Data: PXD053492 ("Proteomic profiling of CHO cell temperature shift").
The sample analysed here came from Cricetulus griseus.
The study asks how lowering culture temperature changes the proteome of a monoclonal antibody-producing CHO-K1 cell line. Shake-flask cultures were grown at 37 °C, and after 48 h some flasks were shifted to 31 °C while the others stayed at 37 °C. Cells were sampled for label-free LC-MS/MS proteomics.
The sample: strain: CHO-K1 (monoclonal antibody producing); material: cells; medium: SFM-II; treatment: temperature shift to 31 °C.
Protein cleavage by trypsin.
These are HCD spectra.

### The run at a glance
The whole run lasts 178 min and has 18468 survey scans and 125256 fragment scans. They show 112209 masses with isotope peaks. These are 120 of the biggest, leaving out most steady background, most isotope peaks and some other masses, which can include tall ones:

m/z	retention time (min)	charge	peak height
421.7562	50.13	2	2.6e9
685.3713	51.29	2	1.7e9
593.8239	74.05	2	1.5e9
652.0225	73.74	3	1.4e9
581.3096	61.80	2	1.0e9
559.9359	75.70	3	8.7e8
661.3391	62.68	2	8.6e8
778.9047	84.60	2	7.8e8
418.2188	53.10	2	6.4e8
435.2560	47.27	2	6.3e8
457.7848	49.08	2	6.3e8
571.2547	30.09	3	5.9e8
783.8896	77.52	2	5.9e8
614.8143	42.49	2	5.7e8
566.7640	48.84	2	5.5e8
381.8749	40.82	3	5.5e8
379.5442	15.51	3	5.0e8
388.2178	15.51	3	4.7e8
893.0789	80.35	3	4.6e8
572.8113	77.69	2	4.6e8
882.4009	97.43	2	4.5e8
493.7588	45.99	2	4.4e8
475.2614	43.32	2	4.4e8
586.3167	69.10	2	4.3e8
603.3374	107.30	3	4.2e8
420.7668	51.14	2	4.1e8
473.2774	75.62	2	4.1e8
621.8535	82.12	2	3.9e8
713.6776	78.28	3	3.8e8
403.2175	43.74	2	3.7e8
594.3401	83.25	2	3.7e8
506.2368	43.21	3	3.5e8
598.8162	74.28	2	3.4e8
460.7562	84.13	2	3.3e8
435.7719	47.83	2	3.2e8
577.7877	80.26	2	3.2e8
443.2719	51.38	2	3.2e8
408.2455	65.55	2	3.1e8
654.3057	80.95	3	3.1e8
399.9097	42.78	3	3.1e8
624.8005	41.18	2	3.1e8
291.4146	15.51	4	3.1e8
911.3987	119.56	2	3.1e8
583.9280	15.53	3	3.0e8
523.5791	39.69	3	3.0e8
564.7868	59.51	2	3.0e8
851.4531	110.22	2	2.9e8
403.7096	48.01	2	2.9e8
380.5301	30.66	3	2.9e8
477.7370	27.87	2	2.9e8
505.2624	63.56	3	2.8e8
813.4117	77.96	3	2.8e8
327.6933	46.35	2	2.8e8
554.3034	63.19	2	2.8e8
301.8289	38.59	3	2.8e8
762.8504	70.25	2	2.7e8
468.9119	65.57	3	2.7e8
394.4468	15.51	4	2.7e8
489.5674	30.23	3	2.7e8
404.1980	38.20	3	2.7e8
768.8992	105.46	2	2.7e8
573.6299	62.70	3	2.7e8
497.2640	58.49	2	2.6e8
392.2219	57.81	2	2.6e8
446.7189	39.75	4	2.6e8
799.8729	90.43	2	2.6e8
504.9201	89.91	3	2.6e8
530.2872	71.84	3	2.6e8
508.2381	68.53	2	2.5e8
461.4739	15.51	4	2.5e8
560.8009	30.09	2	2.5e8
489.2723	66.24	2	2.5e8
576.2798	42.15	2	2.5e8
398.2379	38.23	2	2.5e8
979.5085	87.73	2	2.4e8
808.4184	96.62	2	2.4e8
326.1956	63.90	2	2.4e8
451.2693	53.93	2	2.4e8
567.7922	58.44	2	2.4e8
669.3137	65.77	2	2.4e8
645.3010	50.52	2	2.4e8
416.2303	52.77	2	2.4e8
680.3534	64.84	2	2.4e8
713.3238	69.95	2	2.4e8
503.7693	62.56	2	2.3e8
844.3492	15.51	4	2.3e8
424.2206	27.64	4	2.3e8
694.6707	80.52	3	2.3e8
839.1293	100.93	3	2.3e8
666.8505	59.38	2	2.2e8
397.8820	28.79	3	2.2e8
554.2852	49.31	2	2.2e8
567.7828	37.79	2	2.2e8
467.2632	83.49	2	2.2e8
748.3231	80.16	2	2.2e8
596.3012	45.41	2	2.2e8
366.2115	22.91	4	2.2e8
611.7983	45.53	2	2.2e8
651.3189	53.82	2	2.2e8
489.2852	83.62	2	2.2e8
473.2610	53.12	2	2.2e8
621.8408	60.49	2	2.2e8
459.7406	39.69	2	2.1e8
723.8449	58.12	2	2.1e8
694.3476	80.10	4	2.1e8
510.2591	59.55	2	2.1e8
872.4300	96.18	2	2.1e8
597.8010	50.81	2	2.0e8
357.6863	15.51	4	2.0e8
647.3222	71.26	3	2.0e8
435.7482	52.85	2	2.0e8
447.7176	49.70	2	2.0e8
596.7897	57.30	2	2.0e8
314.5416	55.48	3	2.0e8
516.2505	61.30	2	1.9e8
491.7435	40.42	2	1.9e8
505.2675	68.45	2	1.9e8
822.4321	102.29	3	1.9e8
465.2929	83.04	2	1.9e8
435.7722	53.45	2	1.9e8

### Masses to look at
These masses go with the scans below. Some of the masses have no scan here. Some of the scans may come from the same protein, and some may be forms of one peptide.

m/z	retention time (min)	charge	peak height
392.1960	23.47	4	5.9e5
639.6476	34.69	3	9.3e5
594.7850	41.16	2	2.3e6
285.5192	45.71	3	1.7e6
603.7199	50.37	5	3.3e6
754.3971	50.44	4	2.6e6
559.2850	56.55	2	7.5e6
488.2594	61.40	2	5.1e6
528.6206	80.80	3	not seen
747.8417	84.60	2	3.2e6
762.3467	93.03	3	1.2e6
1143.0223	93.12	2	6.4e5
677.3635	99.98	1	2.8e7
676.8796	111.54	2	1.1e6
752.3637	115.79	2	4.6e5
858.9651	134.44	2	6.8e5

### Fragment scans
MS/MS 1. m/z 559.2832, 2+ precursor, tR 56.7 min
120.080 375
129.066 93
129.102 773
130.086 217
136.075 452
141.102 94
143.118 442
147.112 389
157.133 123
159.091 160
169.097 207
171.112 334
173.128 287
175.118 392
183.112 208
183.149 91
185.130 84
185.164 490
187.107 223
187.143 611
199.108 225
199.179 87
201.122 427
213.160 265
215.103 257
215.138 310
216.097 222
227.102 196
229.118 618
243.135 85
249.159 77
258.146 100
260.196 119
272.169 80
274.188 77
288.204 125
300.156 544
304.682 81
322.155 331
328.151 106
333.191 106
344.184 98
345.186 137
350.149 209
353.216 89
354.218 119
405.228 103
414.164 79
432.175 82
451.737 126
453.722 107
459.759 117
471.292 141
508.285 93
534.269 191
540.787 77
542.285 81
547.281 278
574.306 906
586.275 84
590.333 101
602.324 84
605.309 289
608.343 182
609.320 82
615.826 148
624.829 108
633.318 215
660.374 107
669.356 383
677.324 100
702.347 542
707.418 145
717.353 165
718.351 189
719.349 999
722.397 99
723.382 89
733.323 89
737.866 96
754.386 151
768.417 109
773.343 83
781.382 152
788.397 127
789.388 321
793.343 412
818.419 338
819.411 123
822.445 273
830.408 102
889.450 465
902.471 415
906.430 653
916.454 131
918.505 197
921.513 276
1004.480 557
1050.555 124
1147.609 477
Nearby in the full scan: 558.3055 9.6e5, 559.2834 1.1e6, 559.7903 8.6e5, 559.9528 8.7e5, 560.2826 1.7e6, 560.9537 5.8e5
Peptide: IDAVNAEMVR - 99%
Source protein: Mitochondrial-processing peptidase subunit beta (Pmpcb, A0A8C2M9B3)
Fragment assignments: 719.349 -> y(6) | 229.118 -> b(2) | 1004.480 -> y(9) | 300.156 -> b(3) | 889.450 -> y(8) | 201.122 -> a(2) | 175.118 -> y(1) | 818.419 -> y(7) | 605.309 -> y(5) | 534.269 -> y(4) | 405.228 -> y(3) | 274.188 -> y(2)
Likely interfering peptide: VDTNTPEVDVHGPGLK, 3+, precursor 559.95. Ions: 147.112 -> y(1) | 215.103 -> b(2) | 260.196 -> y(2) | 471.292 -> y(5) | 707.418 -> y(7) | 822.445 -> y(8) | 921.513 -> y(9) | 1050.555 -> y(10) | 1147.609 -> y(11)

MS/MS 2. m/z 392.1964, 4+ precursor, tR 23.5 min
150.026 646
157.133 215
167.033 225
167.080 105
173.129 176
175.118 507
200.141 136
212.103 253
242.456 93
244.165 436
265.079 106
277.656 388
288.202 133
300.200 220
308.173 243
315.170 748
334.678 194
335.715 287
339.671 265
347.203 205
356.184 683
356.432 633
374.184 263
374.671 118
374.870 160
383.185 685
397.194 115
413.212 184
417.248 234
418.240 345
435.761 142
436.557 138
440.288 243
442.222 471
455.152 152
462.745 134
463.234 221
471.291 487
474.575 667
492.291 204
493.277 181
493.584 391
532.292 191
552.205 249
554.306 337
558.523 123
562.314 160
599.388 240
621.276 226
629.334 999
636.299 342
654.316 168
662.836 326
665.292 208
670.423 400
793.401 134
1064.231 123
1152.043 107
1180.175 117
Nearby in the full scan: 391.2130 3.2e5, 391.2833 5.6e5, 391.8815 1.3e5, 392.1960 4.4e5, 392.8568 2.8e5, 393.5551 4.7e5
Peptide: SGPSDHDLKPNAATR - 99%
Source protein: Phosphatidylinositol 3-kinase catalytic subunit type 3 (Pik3c3, A0A8C2QGI2)
Fragment assignments: 629.334 -> y(6) | 315.170 -> y(6) 2+ | 356.184 -> y(13) 4+ | 474.575 -> y(13) 3+ | 356.432 -> y(13) 4+ M+1 | 175.118 -> y(1) | 442.222 -> y(12) 3+ | 493.584 -> y(14) 3+ | 418.240 -> y(4) | 662.836 -> y(12) 2+ | 552.205 -> PSDHD internal | 665.292 -> PSDHDL internal | 347.203 -> y(3) | 532.292 -> y(5) | 413.212 -> y(11) 3+ | 493.277 -> y(9) 2+ | 654.316 -> y(12)-NH3 2+ | 374.870 -> y(10) 3+ | 455.152 -> SDHD internal | 435.761 -> y(8) 2+

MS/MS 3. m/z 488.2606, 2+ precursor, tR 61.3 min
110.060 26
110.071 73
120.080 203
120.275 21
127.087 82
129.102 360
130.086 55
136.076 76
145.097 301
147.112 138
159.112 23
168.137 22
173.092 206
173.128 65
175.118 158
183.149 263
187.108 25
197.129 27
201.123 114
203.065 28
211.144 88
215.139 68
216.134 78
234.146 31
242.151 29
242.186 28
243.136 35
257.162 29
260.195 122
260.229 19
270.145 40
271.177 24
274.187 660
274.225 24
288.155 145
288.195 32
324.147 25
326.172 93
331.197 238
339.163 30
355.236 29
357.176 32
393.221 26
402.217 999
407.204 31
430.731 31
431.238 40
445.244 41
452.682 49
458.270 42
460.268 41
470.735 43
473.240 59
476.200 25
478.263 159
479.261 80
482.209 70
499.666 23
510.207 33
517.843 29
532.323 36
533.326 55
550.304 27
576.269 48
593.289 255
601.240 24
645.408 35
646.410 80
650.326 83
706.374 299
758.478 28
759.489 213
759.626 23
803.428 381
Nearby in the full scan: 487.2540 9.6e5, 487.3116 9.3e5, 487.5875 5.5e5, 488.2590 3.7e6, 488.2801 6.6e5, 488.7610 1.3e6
Peptide: ATPLDFPSK - 99%
Source protein: Splicing factor 1 (Sf1, A0A9J7FT07)
Fragment assignments: 402.217 -> y(7) 2+ | 803.428 -> y(7) | 129.102 -> y(1)-H2O | 145.097 -> a(2) | 706.374 -> y(6) | 183.149 -> PL-CO internal | 593.289 -> y(5) | 331.197 -> y(3) | 173.092 -> b(2) | 120.080 -> F immonium | 478.263 -> y(4) | 147.112 -> y(1) | 326.172 -> PLD internal | 211.144 -> PL internal | 479.261 -> p-H2O 2+ | 216.134 -> y(2)-H2O | 473.240 -> PLDF internal | 130.086 -> y(1)-NH3 | 576.269 -> y(5)-NH3 | 270.145 -> b(3) | 234.146 -> y(2) | 242.151 -> a(3)

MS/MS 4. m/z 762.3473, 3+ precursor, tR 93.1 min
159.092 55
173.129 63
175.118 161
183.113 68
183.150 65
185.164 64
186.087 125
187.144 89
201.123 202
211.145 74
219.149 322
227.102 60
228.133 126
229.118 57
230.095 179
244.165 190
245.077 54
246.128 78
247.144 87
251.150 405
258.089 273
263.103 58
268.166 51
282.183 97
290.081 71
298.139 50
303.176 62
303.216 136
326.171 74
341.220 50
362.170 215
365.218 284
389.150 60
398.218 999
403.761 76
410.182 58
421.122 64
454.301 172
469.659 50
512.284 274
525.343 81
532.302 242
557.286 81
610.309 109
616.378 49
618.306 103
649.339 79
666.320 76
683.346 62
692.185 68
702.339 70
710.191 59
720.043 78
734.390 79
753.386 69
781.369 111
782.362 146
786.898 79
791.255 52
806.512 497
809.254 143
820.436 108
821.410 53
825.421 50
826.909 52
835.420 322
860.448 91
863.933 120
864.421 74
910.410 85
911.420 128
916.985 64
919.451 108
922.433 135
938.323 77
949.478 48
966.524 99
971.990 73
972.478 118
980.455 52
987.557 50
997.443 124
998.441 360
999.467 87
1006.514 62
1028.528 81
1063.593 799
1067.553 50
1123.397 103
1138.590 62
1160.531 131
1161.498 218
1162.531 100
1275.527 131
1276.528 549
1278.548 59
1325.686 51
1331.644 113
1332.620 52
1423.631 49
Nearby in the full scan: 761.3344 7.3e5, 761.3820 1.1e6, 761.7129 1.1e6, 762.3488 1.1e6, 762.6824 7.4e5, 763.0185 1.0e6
Peptide: EC(cam)MC(cam)EVEGQVPC(cam)PALAPLPK - 99%
Source protein: Small ribosomal subunit protein mS25 (I79_000331, G3GS24)
Fragment assignments: 1063.593 -> y(10) | 806.512 -> y(8) | 532.302 -> y(10) 2+ | 244.165 -> y(2) | 454.301 -> y(4) | 809.254 -> b(6) | 1123.397 -> b(9) | 282.183 -> PAL internal | 525.343 -> y(5) | 403.761 -> y(8) 2+ | 290.081 -> b(2) | 692.185 -> b(5)-H2O | 421.122 -> b(3) | 389.150 -> C(cam)EV internal | 710.191 -> b(5) | 791.255 -> b(6)-H2O
Likely interfering peptide: VFDYSEYWEGAR, 2+, precursor 761.34. Ions: 175.118 -> y(1) | 247.144 -> b(2) | 303.176 -> y(3) | 362.170 -> b(3) | 910.410 -> y(7) | 997.443 -> y(8) | 1275.527 -> y(10)

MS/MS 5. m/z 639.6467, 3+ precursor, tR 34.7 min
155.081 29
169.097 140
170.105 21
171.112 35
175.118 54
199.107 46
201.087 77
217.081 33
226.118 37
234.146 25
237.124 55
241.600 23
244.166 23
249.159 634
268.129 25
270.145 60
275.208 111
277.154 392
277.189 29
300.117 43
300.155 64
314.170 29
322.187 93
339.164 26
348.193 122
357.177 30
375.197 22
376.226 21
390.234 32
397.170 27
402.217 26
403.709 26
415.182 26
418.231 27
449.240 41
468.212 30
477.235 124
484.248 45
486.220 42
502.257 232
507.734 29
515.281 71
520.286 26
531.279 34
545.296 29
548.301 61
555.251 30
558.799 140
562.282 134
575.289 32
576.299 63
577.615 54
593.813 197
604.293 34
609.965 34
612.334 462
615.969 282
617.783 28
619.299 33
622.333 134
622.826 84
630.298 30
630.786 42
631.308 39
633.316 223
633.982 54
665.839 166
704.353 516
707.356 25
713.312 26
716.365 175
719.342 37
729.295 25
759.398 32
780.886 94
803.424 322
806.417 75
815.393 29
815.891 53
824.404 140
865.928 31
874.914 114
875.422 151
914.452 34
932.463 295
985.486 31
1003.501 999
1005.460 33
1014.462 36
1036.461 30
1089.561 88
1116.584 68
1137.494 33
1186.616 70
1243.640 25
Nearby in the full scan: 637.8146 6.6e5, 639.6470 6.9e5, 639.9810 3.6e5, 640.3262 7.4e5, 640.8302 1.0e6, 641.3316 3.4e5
Peptide: APTSETSGPPSVGHPPPSSK - 99%
Source protein: Steroid receptor RNA activator 1 (Sra1, G3I585)
Fragment assignments: 612.334 -> y(6) | 615.969 -> y(19) 3+ | 593.813 -> y(12) 2+ | 716.365 -> y(15) 2+ | 665.839 -> y(14) 2+ | 875.422 -> y(18) 2+ M+1 | 824.404 -> y(17) 2+ | 169.097 -> b(2) | 622.333 -> y(13) 2+ | 874.914 -> y(18) 2+ | 780.886 -> y(16) 2+ | 1089.561 -> y(11) | 806.417 -> y(8) | 515.281 -> y(5) | 1186.616 -> y(12) | 270.145 -> b(3) | 633.982 -> p-NH3 3+ | 815.891 -> y(17)-NH3 2+ | 486.220 -> b(5) | 914.452 -> y(19)-H2O 2+ | 575.289 -> PPSVGH internal | 865.928 -> y(18)-H2O 2+ | 357.177 -> b(4) | 468.212 -> b(5)-H2O | 545.296 -> y(11) 2+ | 815.393 -> y(17)-H2O 2+ | 418.231 -> y(4) | 415.182 -> PTSE internal | 403.709 -> y(8) 2+ | 713.312 -> b(8)-H2O | 339.164 -> b(4)-H2O | 707.356 -> y(15)-H2O 2+ | 234.146 -> y(2) | 1243.640 -> y(13) | 375.197 -> y(7) 2+
Likely interfering peptide: YLAEVAAGDDKK, 2+, precursor 640.33. Ions: 275.208 -> y(2) | 277.154 -> b(2) | 348.193 -> b(3) | 390.234 -> y(3) | 477.235 -> b(4) | 562.282 -> y(5) | 576.299 -> b(5) | 633.316 -> y(6) | 704.353 -> y(7) | 803.424 -> y(8) | 932.463 -> y(9) | 1003.501 -> y(10) | 1116.584 -> y(11)

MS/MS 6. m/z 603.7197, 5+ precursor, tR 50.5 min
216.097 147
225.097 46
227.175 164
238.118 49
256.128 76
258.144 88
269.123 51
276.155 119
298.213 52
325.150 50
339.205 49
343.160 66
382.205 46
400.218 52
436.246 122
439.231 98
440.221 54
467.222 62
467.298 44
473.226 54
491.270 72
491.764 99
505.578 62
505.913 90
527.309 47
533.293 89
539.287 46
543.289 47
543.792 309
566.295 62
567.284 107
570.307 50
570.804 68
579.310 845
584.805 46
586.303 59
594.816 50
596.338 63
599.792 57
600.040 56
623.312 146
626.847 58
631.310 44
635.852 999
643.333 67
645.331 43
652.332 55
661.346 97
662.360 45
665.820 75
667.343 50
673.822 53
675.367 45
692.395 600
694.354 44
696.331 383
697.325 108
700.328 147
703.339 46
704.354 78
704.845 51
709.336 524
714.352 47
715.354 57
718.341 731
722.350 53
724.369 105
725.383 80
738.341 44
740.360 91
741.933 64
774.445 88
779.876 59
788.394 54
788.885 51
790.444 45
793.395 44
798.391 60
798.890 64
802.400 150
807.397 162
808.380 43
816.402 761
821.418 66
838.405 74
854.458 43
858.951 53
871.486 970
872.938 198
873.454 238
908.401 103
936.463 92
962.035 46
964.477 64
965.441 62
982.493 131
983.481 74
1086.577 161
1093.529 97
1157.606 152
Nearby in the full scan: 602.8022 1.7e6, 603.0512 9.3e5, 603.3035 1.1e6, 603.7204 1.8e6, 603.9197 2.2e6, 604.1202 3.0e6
Peptide: TTVHQEPDGKPASSPVILASQPIQKEEK - 99%
Source protein: Coatomer subunit beta' (Copb2, A0A8C2L9G7)
Fragment assignments: 635.852 -> y(11) 2+ | 871.486 -> y(7) | 579.310 -> y(10) 2+ | 816.402 -> b(16) 2+ | 718.341 -> b(14) 2+ | 692.395 -> y(12) 2+ | 709.336 -> b(14)-H2O 2+ | 696.331 -> b(6) | 543.792 -> y(9) 2+ | 872.938 -> b(17) 2+ | 227.175 -> IL internal | 807.397 -> b(16)-H2O 2+ | 1086.577 -> y(9) | 1157.606 -> y(10) | 216.097 -> SQ internal | 436.246 -> y(7) 2+ | 276.155 -> y(2) | 567.284 -> b(5) | 908.401 -> b(8) | 491.764 -> y(8)-NH3 2+ | 439.231 -> b(4) | 1093.529 -> b(10) | 661.346 -> y(5) | 533.293 -> y(4) | 258.144 -> y(2)-H2O | 774.445 -> y(6) | 725.383 -> PIQKEE internal | 256.128 -> PAS internal | 665.820 -> b(13)-H2O 2+ | 491.270 -> y(8)-H2O 2+ | 570.804 -> y(10)-NH3 2+ | 643.333 -> y(5)-H2O | 343.160 -> PASS internal | 741.933 -> y(13) 2+ | 596.338 -> PIQKE internal | 566.295 -> PDGKPA internal | 965.441 -> b(9) | 626.847 -> y(11)-H2O 2+ | 400.218 -> LASQ internal | 298.213 -> ILA internal | 570.307 -> y(10)-H2O 2+ | 339.205 -> QPI internal | 238.118 -> PAS-H2O internal | 527.309 -> y(14) 3+ | 790.444 -> y(14) 2+ | 793.395 -> b(7) | 467.298 -> PIQK internal | 631.310 -> b(12) 2+ | 854.458 -> y(7)-NH3

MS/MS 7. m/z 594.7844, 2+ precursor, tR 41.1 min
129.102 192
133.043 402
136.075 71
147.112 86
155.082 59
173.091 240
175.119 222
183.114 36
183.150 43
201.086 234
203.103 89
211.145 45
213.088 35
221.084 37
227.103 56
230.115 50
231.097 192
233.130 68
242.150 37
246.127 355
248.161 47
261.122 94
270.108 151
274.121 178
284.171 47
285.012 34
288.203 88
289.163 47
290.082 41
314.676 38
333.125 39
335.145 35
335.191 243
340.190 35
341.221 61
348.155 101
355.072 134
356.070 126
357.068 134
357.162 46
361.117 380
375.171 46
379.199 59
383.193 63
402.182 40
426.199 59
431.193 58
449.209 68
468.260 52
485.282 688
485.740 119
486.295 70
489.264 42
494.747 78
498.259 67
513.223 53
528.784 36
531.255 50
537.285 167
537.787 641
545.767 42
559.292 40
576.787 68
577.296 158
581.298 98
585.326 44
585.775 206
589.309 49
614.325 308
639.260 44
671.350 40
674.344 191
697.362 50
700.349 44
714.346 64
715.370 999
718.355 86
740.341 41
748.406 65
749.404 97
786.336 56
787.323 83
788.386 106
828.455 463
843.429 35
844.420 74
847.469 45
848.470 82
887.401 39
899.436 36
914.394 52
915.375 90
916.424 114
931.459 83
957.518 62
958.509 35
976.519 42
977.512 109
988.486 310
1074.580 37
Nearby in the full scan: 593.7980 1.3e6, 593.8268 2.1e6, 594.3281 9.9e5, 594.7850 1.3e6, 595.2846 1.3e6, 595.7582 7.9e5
Peptide: AEC(cam)LTEPVNR - 99%
Source protein: Glycerol-3-phosphate dehydrogenase (Gpd2, G3HT22)
Fragment assignments: 715.370 -> y(6) | 485.282 -> y(4) | 828.455 -> y(7) | 133.043 -> C(cam) immonium | 361.117 -> b(3) | 988.486 -> y(8) | 614.325 -> y(5) | 173.091 -> a(2) | 201.086 -> b(2) | 175.119 -> y(1) | 585.775 -> p-H2O 2+ | 485.740 -> y(8)-H2O 2+ | 494.747 -> y(8) 2+ | 468.260 -> y(4)-NH3 | 697.362 -> y(6)-H2O | 289.163 -> y(2) | 375.171 -> C(cam)LT internal | 333.125 -> a(3)

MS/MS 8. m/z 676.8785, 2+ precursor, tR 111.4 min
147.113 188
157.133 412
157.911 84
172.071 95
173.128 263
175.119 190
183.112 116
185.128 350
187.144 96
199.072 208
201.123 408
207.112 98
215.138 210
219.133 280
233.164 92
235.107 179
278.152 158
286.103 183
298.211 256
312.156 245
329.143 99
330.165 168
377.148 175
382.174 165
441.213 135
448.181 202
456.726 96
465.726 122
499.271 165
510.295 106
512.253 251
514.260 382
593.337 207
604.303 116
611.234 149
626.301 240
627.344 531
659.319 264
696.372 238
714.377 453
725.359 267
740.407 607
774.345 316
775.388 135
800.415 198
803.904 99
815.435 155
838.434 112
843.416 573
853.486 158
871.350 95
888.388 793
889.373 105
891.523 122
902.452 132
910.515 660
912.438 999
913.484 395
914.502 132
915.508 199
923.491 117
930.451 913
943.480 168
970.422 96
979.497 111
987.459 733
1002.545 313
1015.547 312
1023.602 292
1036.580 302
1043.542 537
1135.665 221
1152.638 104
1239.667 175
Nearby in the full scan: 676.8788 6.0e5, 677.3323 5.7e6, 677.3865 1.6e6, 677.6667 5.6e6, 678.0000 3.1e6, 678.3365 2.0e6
Peptide: LSELHLEVREK - 90%
Source protein: Protein kinase C and casein kinase II substrate protein 3 (Pacsin3, G3GYK0)
Fragment assignments: 910.515 -> y(7) | 201.123 -> b(2) | 1023.602 -> y(8) | 173.128 -> a(2) | 312.156 -> b(3)-H2O | 147.113 -> y(1) | 1239.667 -> y(10) | 330.165 -> b(3) | 183.112 -> b(2)-H2O | 1152.638 -> y(9)
Likely interfering peptide: RLEDLSESIVNDFAYMK, 3+, precursor 677.33. Ions: 278.152 -> y(2) | 441.213 -> y(3) | 512.253 -> y(4) | 514.260 -> b(4) | 627.344 -> b(5) | 659.319 -> y(5) | 714.377 -> b(6) | 774.345 -> y(6) | 843.416 -> b(7) | 888.388 -> y(7) | 930.451 -> b(8) | 987.459 -> y(8) | 1043.542 -> b(9)

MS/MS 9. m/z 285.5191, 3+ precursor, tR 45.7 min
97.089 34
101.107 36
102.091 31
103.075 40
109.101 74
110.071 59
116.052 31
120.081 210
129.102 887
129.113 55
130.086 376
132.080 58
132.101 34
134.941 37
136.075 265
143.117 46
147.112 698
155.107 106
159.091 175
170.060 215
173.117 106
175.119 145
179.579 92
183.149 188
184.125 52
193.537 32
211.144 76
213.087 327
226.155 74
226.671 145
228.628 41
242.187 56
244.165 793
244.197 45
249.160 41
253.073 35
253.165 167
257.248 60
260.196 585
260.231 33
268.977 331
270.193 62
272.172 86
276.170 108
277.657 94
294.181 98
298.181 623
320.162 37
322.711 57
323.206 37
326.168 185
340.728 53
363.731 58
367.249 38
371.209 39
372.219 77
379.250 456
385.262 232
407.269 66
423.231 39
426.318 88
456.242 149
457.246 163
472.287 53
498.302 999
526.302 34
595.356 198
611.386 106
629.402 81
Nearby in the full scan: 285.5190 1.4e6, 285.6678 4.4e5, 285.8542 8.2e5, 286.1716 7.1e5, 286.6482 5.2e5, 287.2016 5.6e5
Peptide: PLRLDIK - 98%
Source protein: Coatomer subunit beta' (Copb2, A0A8C2L9G7)
Fragment assignments: 498.302 -> LRLD internal | 129.102 -> y(1)-H2O | 147.112 -> y(1) | 298.181 -> b(5) 2+ | 260.196 -> y(2) | 379.250 -> y(6) 2+ | 130.086 -> y(1)-NH3 | 595.356 -> b(5) | 183.149 -> a(2) | 175.119 -> b(3)-H2O 2+ | 211.144 -> b(2) | 322.711 -> y(5) 2+ | 242.187 -> y(2)-H2O | 129.113 -> R immonium | 184.125 -> b(3) 2+ | 367.249 -> b(3) | 101.107 -> K immonium

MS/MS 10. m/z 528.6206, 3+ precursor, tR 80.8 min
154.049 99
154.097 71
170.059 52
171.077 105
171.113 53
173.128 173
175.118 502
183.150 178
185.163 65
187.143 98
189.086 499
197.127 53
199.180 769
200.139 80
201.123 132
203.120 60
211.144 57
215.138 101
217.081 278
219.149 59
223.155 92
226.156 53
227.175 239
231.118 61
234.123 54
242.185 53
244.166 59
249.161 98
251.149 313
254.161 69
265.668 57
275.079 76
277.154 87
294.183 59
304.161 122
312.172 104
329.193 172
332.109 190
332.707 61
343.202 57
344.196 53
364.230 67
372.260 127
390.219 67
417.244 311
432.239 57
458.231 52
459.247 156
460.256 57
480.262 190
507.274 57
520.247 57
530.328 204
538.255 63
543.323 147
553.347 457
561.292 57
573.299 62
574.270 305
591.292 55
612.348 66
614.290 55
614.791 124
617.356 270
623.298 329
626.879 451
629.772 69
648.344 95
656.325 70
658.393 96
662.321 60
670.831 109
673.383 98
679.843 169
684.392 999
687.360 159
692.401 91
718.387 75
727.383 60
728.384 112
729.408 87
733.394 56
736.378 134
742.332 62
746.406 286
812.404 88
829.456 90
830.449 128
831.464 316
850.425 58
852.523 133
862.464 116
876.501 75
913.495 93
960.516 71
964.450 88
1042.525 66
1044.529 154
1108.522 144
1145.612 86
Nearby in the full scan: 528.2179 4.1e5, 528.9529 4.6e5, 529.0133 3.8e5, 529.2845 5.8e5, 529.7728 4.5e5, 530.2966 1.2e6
Peptide: SEDFPRPLVTLPGR - 99%
Source protein: Splicing factor 1 (Sf1, A0A9J7FT07)
Fragment assignments: 684.392 -> y(12) 2+ | 175.118 -> y(1) | 189.086 -> a(2) | 553.347 -> y(10) 2+ | 626.879 -> y(11) 2+ | 217.081 -> b(2) | 332.109 -> b(3) | 329.193 -> y(3) | 543.323 -> y(5) | 852.523 -> y(8)

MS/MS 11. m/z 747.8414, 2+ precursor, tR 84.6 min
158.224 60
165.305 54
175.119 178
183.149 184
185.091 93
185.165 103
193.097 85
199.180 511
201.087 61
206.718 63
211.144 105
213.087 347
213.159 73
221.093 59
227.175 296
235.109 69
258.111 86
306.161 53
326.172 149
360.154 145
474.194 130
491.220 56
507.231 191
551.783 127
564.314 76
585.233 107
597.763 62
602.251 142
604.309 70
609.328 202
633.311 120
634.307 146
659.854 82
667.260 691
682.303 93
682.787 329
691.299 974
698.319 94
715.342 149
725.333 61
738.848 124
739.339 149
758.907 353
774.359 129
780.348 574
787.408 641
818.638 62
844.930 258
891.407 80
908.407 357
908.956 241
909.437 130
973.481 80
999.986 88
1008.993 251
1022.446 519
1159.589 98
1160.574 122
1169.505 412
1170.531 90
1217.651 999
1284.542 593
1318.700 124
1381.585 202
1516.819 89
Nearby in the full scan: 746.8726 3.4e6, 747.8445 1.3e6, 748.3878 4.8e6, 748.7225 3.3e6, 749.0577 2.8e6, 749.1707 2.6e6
Peptide: LPDFNQIC(cam)SNMR - 99%
Source protein: Mitochondrial-processing peptidase subunit beta (Pmpcb, A0A8C2M9B3)
Fragment assignments: 691.299 -> y(11) 2+ | 667.260 -> y(5) | 1284.542 -> y(10) | 780.348 -> y(6) | 1022.446 -> y(8) | 1169.505 -> y(9) | 908.407 -> y(7) | 213.087 -> PD internal | 682.787 -> y(11)-NH3 2+ | 1381.585 -> y(11) | 507.231 -> y(4) | 183.149 -> a(2) | 175.119 -> y(1) | 326.172 -> b(3) | 739.339 -> p-NH3 2+ | 715.342 -> b(6) | 360.154 -> PDF internal | 602.251 -> PDFNQ internal | 474.194 -> PDFN internal | 738.848 -> p-H2O 2+ | 211.144 -> b(2) | 698.319 -> b(6)-NH3 | 185.091 -> PD-CO internal | 682.303 -> y(11)-H2O 2+ | 306.161 -> y(2)

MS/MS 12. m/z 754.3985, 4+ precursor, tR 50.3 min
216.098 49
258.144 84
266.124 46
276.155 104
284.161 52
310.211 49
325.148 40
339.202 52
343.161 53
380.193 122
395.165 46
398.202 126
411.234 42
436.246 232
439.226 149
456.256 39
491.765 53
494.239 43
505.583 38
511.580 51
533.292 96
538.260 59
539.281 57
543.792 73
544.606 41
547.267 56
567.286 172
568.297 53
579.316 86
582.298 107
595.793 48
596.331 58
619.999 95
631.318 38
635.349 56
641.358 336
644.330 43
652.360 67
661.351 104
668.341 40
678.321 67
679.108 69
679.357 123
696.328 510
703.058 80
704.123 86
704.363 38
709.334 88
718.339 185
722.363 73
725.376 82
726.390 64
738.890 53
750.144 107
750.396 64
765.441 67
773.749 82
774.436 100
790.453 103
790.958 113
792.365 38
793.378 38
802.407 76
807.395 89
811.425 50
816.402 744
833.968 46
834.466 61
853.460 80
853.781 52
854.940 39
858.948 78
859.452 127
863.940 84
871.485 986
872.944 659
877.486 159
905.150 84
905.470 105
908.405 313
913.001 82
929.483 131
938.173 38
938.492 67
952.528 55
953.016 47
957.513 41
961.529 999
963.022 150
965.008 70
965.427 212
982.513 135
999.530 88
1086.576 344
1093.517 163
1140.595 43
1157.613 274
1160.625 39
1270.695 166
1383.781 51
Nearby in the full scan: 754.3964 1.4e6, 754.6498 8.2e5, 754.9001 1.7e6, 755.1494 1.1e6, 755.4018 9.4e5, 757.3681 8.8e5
Same neutral mass as scan 6, at another charge and at about the same time. The peaks in common include that scan's y(6), y(7), y(7) 2+, y(9), y(9) 2+, y(10), y(10) 2+ and y(14) 2+.
Peptide: TTVHQEPDGKPASSPVILASQPIQKEEK - 99%
Source protein: Coatomer subunit beta' (Copb2, A0A8C2L9G7)
Fragment assignments: 961.529 -> y(18) 2+ | 871.485 -> y(7) | 816.402 -> b(16) 2+ | 872.944 -> b(17) 2+ | 696.328 -> b(6) | 1086.576 -> y(9) | 641.358 -> y(18) 3+ | 908.405 -> b(8) | 1157.613 -> y(10) | 436.246 -> y(7) 2+ | 965.427 -> b(9) | 718.339 -> b(14) 2+ | 567.286 -> b(5) | 1270.695 -> y(11) | 1093.517 -> b(10) | 877.486 -> y(16) 2+ | 439.226 -> b(4) | 982.513 -> y(8)-NH3 | 929.483 -> b(18) 2+ | 859.452 -> y(24) 3+ | 398.202 -> PDGK internal | 679.357 -> y(25) 4+ M+1 | 790.958 -> y(14) 2+ M+1 | 750.144 -> p-NH3 4+ | 582.298 -> b(17) 3+ | 661.351 -> y(5) | 276.155 -> y(2) | 790.453 -> y(14) 2+ | 774.436 -> y(6) | 533.292 -> y(4) | 619.999 -> b(18) 3+ | 807.395 -> b(16)-H2O 2+ | 999.530 -> y(8) | 709.334 -> b(14)-H2O 2+ | 579.316 -> y(10) 2+ | 863.940 -> b(17)-H2O 2+ | 905.150 -> y(25) 3+ | 258.144 -> y(2)-H2O | 725.376 -> PIQKEE internal | 913.001 -> y(17) 2+ | 773.749 -> y(22) 3+ | 703.058 -> y(20) 3+ | 543.792 -> y(9) 2+ | 965.008 -> b(19) 2+ | 679.108 -> y(25) 4+ | 678.321 -> b(6)-H2O | 750.396 -> p-NH3 4+ M+1 | 834.466 -> y(15) 2+ M+1 | 538.260 -> b(10)-H2O 2+ | 539.281 -> PASSPV internal | 547.267 -> b(10) 2+ | 952.528 -> y(18)-H2O 2+ | 343.161 -> PASS internal | 491.765 -> y(8)-NH3 2+ | 284.161 -> b(3)-H2O | 339.202 -> QPI internal | 1383.781 -> y(12) | 511.580 -> b(15) 3+ | 216.098 -> SQ internal | 310.211 -> PVI internal | 595.793 -> b(11) 2+ | 953.016 -> y(18)-NH3 2+ | 833.968 -> y(15) 2+ | 266.124 -> HQ internal | 395.165 -> HQE internal | 1140.595 -> y(10)-NH3 | 644.330 -> y(5)-NH3 | 411.234 -> a(4) | 544.606 -> b(16) 3+ | 631.318 -> b(12) 2+ | 793.378 -> b(7) | 938.173 -> y(26) 3+

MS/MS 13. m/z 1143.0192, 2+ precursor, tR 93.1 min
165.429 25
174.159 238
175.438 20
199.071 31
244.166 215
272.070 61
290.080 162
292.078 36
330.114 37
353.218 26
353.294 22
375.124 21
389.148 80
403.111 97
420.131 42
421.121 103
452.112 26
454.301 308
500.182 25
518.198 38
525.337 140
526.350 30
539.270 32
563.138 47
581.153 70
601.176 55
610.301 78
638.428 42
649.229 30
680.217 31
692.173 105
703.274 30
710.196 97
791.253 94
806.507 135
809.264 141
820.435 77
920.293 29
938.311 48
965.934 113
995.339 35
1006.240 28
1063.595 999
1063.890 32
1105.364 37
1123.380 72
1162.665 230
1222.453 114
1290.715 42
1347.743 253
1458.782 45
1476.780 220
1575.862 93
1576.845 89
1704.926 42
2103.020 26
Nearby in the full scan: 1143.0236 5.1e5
Same neutral mass as scan 4, in a different charge state and at about the same time. Recurring here: that scan's b(5), b(6), b(9), y(2), y(4), y(5), y(8) and y(10).
Peptide: EC(cam)MC(cam)EVEGQVPC(cam)PALAPLPK - 99%
Source protein: Small ribosomal subunit protein mS25 (I79_000331, G3GS24)
Fragment assignments: 1063.595 -> y(10) | 454.301 -> y(4) | 1347.743 -> y(13) | 1162.665 -> y(11) | 1476.780 -> y(14) | 244.166 -> y(2) | 290.080 -> b(2) | 809.264 -> b(6) | 525.337 -> y(5) | 806.507 -> y(8) | 1222.453 -> b(10) | 692.173 -> b(5)-H2O | 421.121 -> b(3) | 710.196 -> b(5) | 403.111 -> b(3)-H2O | 791.253 -> b(6)-H2O | 1575.862 -> y(15) | 389.148 -> C(cam)EV internal | 610.301 -> PC(cam)PALA internal | 1123.380 -> b(9) | 581.153 -> b(4) | 272.070 -> b(2)-H2O | 938.311 -> b(7) | 563.138 -> b(4)-H2O | 1458.782 -> y(14)-H2O | 638.428 -> y(6) | 1704.926 -> y(16) | 1290.715 -> y(12) | 1105.364 -> b(9)-H2O | 292.078 -> C(cam)M internal | 995.339 -> b(8) | 920.293 -> b(7)-H2O | 353.218 -> PALA internal | 452.112 -> C(cam)MC(cam) internal

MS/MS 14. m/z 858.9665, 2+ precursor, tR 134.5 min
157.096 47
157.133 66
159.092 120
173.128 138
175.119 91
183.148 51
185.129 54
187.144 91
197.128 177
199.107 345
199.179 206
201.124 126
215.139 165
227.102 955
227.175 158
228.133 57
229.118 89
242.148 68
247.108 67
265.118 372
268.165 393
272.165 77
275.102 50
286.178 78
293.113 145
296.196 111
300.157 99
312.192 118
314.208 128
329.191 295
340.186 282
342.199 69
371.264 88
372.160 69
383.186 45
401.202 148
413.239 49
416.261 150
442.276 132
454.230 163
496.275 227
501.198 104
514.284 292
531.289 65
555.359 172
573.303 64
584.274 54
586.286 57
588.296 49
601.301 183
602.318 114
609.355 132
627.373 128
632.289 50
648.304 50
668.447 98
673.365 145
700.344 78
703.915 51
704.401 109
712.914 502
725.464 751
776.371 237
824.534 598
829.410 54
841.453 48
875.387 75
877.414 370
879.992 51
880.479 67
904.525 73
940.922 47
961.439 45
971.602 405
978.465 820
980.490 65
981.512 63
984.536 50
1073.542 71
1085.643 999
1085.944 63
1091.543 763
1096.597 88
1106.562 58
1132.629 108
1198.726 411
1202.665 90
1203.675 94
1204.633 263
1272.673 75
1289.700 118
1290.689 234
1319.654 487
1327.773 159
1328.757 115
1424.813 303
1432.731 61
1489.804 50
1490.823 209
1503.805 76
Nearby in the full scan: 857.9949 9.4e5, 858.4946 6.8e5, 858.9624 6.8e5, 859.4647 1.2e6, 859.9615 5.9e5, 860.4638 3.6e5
Peptide: EYPEINFVGLLIGPR - 99%
Source protein: Splicing factor 1 (Sf1, A0A9J7FT07)
Fragment assignments: 1085.643 -> y(10) | 725.464 -> y(7) | 824.534 -> y(8) | 712.914 -> y(13) 2+ | 1198.726 -> y(11) | 971.602 -> y(9) | 268.165 -> IGP internal | 265.118 -> a(2) | 1424.813 -> y(13) | 329.191 -> y(3) | 340.186 -> PEI internal | 555.359 -> y(5) | 454.230 -> PEIN internal | 1327.773 -> y(12) | 293.113 -> b(2) | 442.276 -> y(4) | 704.401 -> y(13)-NH3 2+ | 501.198 -> b(4)-H2O | 668.447 -> y(6) | 175.119 -> y(1) | 875.387 -> b(7)-H2O | 703.915 -> y(13)-H2O 2+ | 275.102 -> b(2)-H2O | 632.289 -> b(5)

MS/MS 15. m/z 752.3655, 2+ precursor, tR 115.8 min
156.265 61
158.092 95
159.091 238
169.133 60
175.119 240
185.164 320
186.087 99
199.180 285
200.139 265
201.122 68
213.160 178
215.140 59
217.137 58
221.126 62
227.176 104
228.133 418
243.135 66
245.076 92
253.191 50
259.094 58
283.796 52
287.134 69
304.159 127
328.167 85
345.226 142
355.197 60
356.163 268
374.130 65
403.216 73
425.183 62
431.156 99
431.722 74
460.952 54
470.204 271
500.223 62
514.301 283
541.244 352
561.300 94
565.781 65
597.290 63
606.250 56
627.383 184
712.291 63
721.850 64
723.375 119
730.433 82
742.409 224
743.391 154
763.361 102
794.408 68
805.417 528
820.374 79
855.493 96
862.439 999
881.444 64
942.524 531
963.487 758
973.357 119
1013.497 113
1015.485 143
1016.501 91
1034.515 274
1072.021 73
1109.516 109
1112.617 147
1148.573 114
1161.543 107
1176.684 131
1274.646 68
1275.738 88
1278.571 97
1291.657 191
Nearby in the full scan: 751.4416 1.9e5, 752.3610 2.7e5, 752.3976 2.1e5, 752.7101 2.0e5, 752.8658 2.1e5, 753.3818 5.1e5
Peptide: C(pyrocam)VINATGPFTDAVR - 70%
Source protein: Glycerol-3-phosphate dehydrogenase (Gpd2, G3HT22), if the peptide is right
Fragment assignments: 862.439 -> y(8) | 963.487 -> y(9) | 805.417 -> y(7) | 541.244 -> b(5) | 1034.515 -> y(10) | 470.204 -> b(4) | 356.163 -> b(3) | 175.119 -> y(1) | 345.226 -> y(3) | 1148.573 -> y(11) | 158.092 -> y(1)-NH3 | 561.300 -> y(5) | 1016.501 -> y(10)-H2O | 328.167 -> a(3) | 431.722 -> y(8) 2+ | 403.216 -> y(7) 2+ | 287.134 -> NAT internal | 565.781 -> y(11)-H2O 2+

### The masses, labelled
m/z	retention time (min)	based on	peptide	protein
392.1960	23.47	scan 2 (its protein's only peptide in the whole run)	SGPSDHDLKPNAATR	Pik3c3 (rests on one peptide)
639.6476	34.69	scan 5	APTSETSGPPSVGHPPPSSK	Sra1
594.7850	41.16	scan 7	AEC(cam)LTEPVNR	Gpd2
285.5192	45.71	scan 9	PLRLDIK	Copb2
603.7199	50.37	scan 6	TTVHQEPDGKPASSPVILASQPIQKEEK	Copb2
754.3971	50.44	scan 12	TTVHQEPDGKPASSPVILASQPIQKEEK	Copb2
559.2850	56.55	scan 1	IDAVNAEMVR	Pmpcb
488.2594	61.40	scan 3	ATPLDFPSK	Sf1
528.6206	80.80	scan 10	SEDFPRPLVTLPGR	Sf1
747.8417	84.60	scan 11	LPDFNQIC(cam)SNMR	Pmpcb
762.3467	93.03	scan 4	EC(cam)MC(cam)EVEGQVPC(cam)PALAPLPK	Small ribosomal subunit protein mS25 (G3GS24)
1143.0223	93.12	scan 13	EC(cam)MC(cam)EVEGQVPC(cam)PALAPLPK	Small ribosomal subunit protein mS25 (G3GS24)
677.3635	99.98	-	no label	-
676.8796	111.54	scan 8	LSELHLEVREK	Pacsin3
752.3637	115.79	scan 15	C(pyrocam)VINATGPFTDAVR (uncertain)	Gpd2, if the peptide is right
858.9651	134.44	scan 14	EYPEINFVGLLIGPR	Sf1

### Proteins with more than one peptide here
- Scans 1 and 11: 2 peptides of Mitochondrial-processing peptidase subunit beta (Pmpcb, A0A8C2M9B3). These scans cover residues 442-451 and 474-485 of its 489 residues.
- Scans 3, 10 and 14: 3 peptides of Splicing factor 1 (Sf1, A0A9J7FT07). These scans cover residues 7-15, 146-160 and 609-622 of its 638 residues.
- Scans 6, 9 and 12: 2 peptides of Coatomer subunit beta' (Copb2, A0A8C2L9G7). These scans cover residues 2-8 and 847-874 of its 905 residues.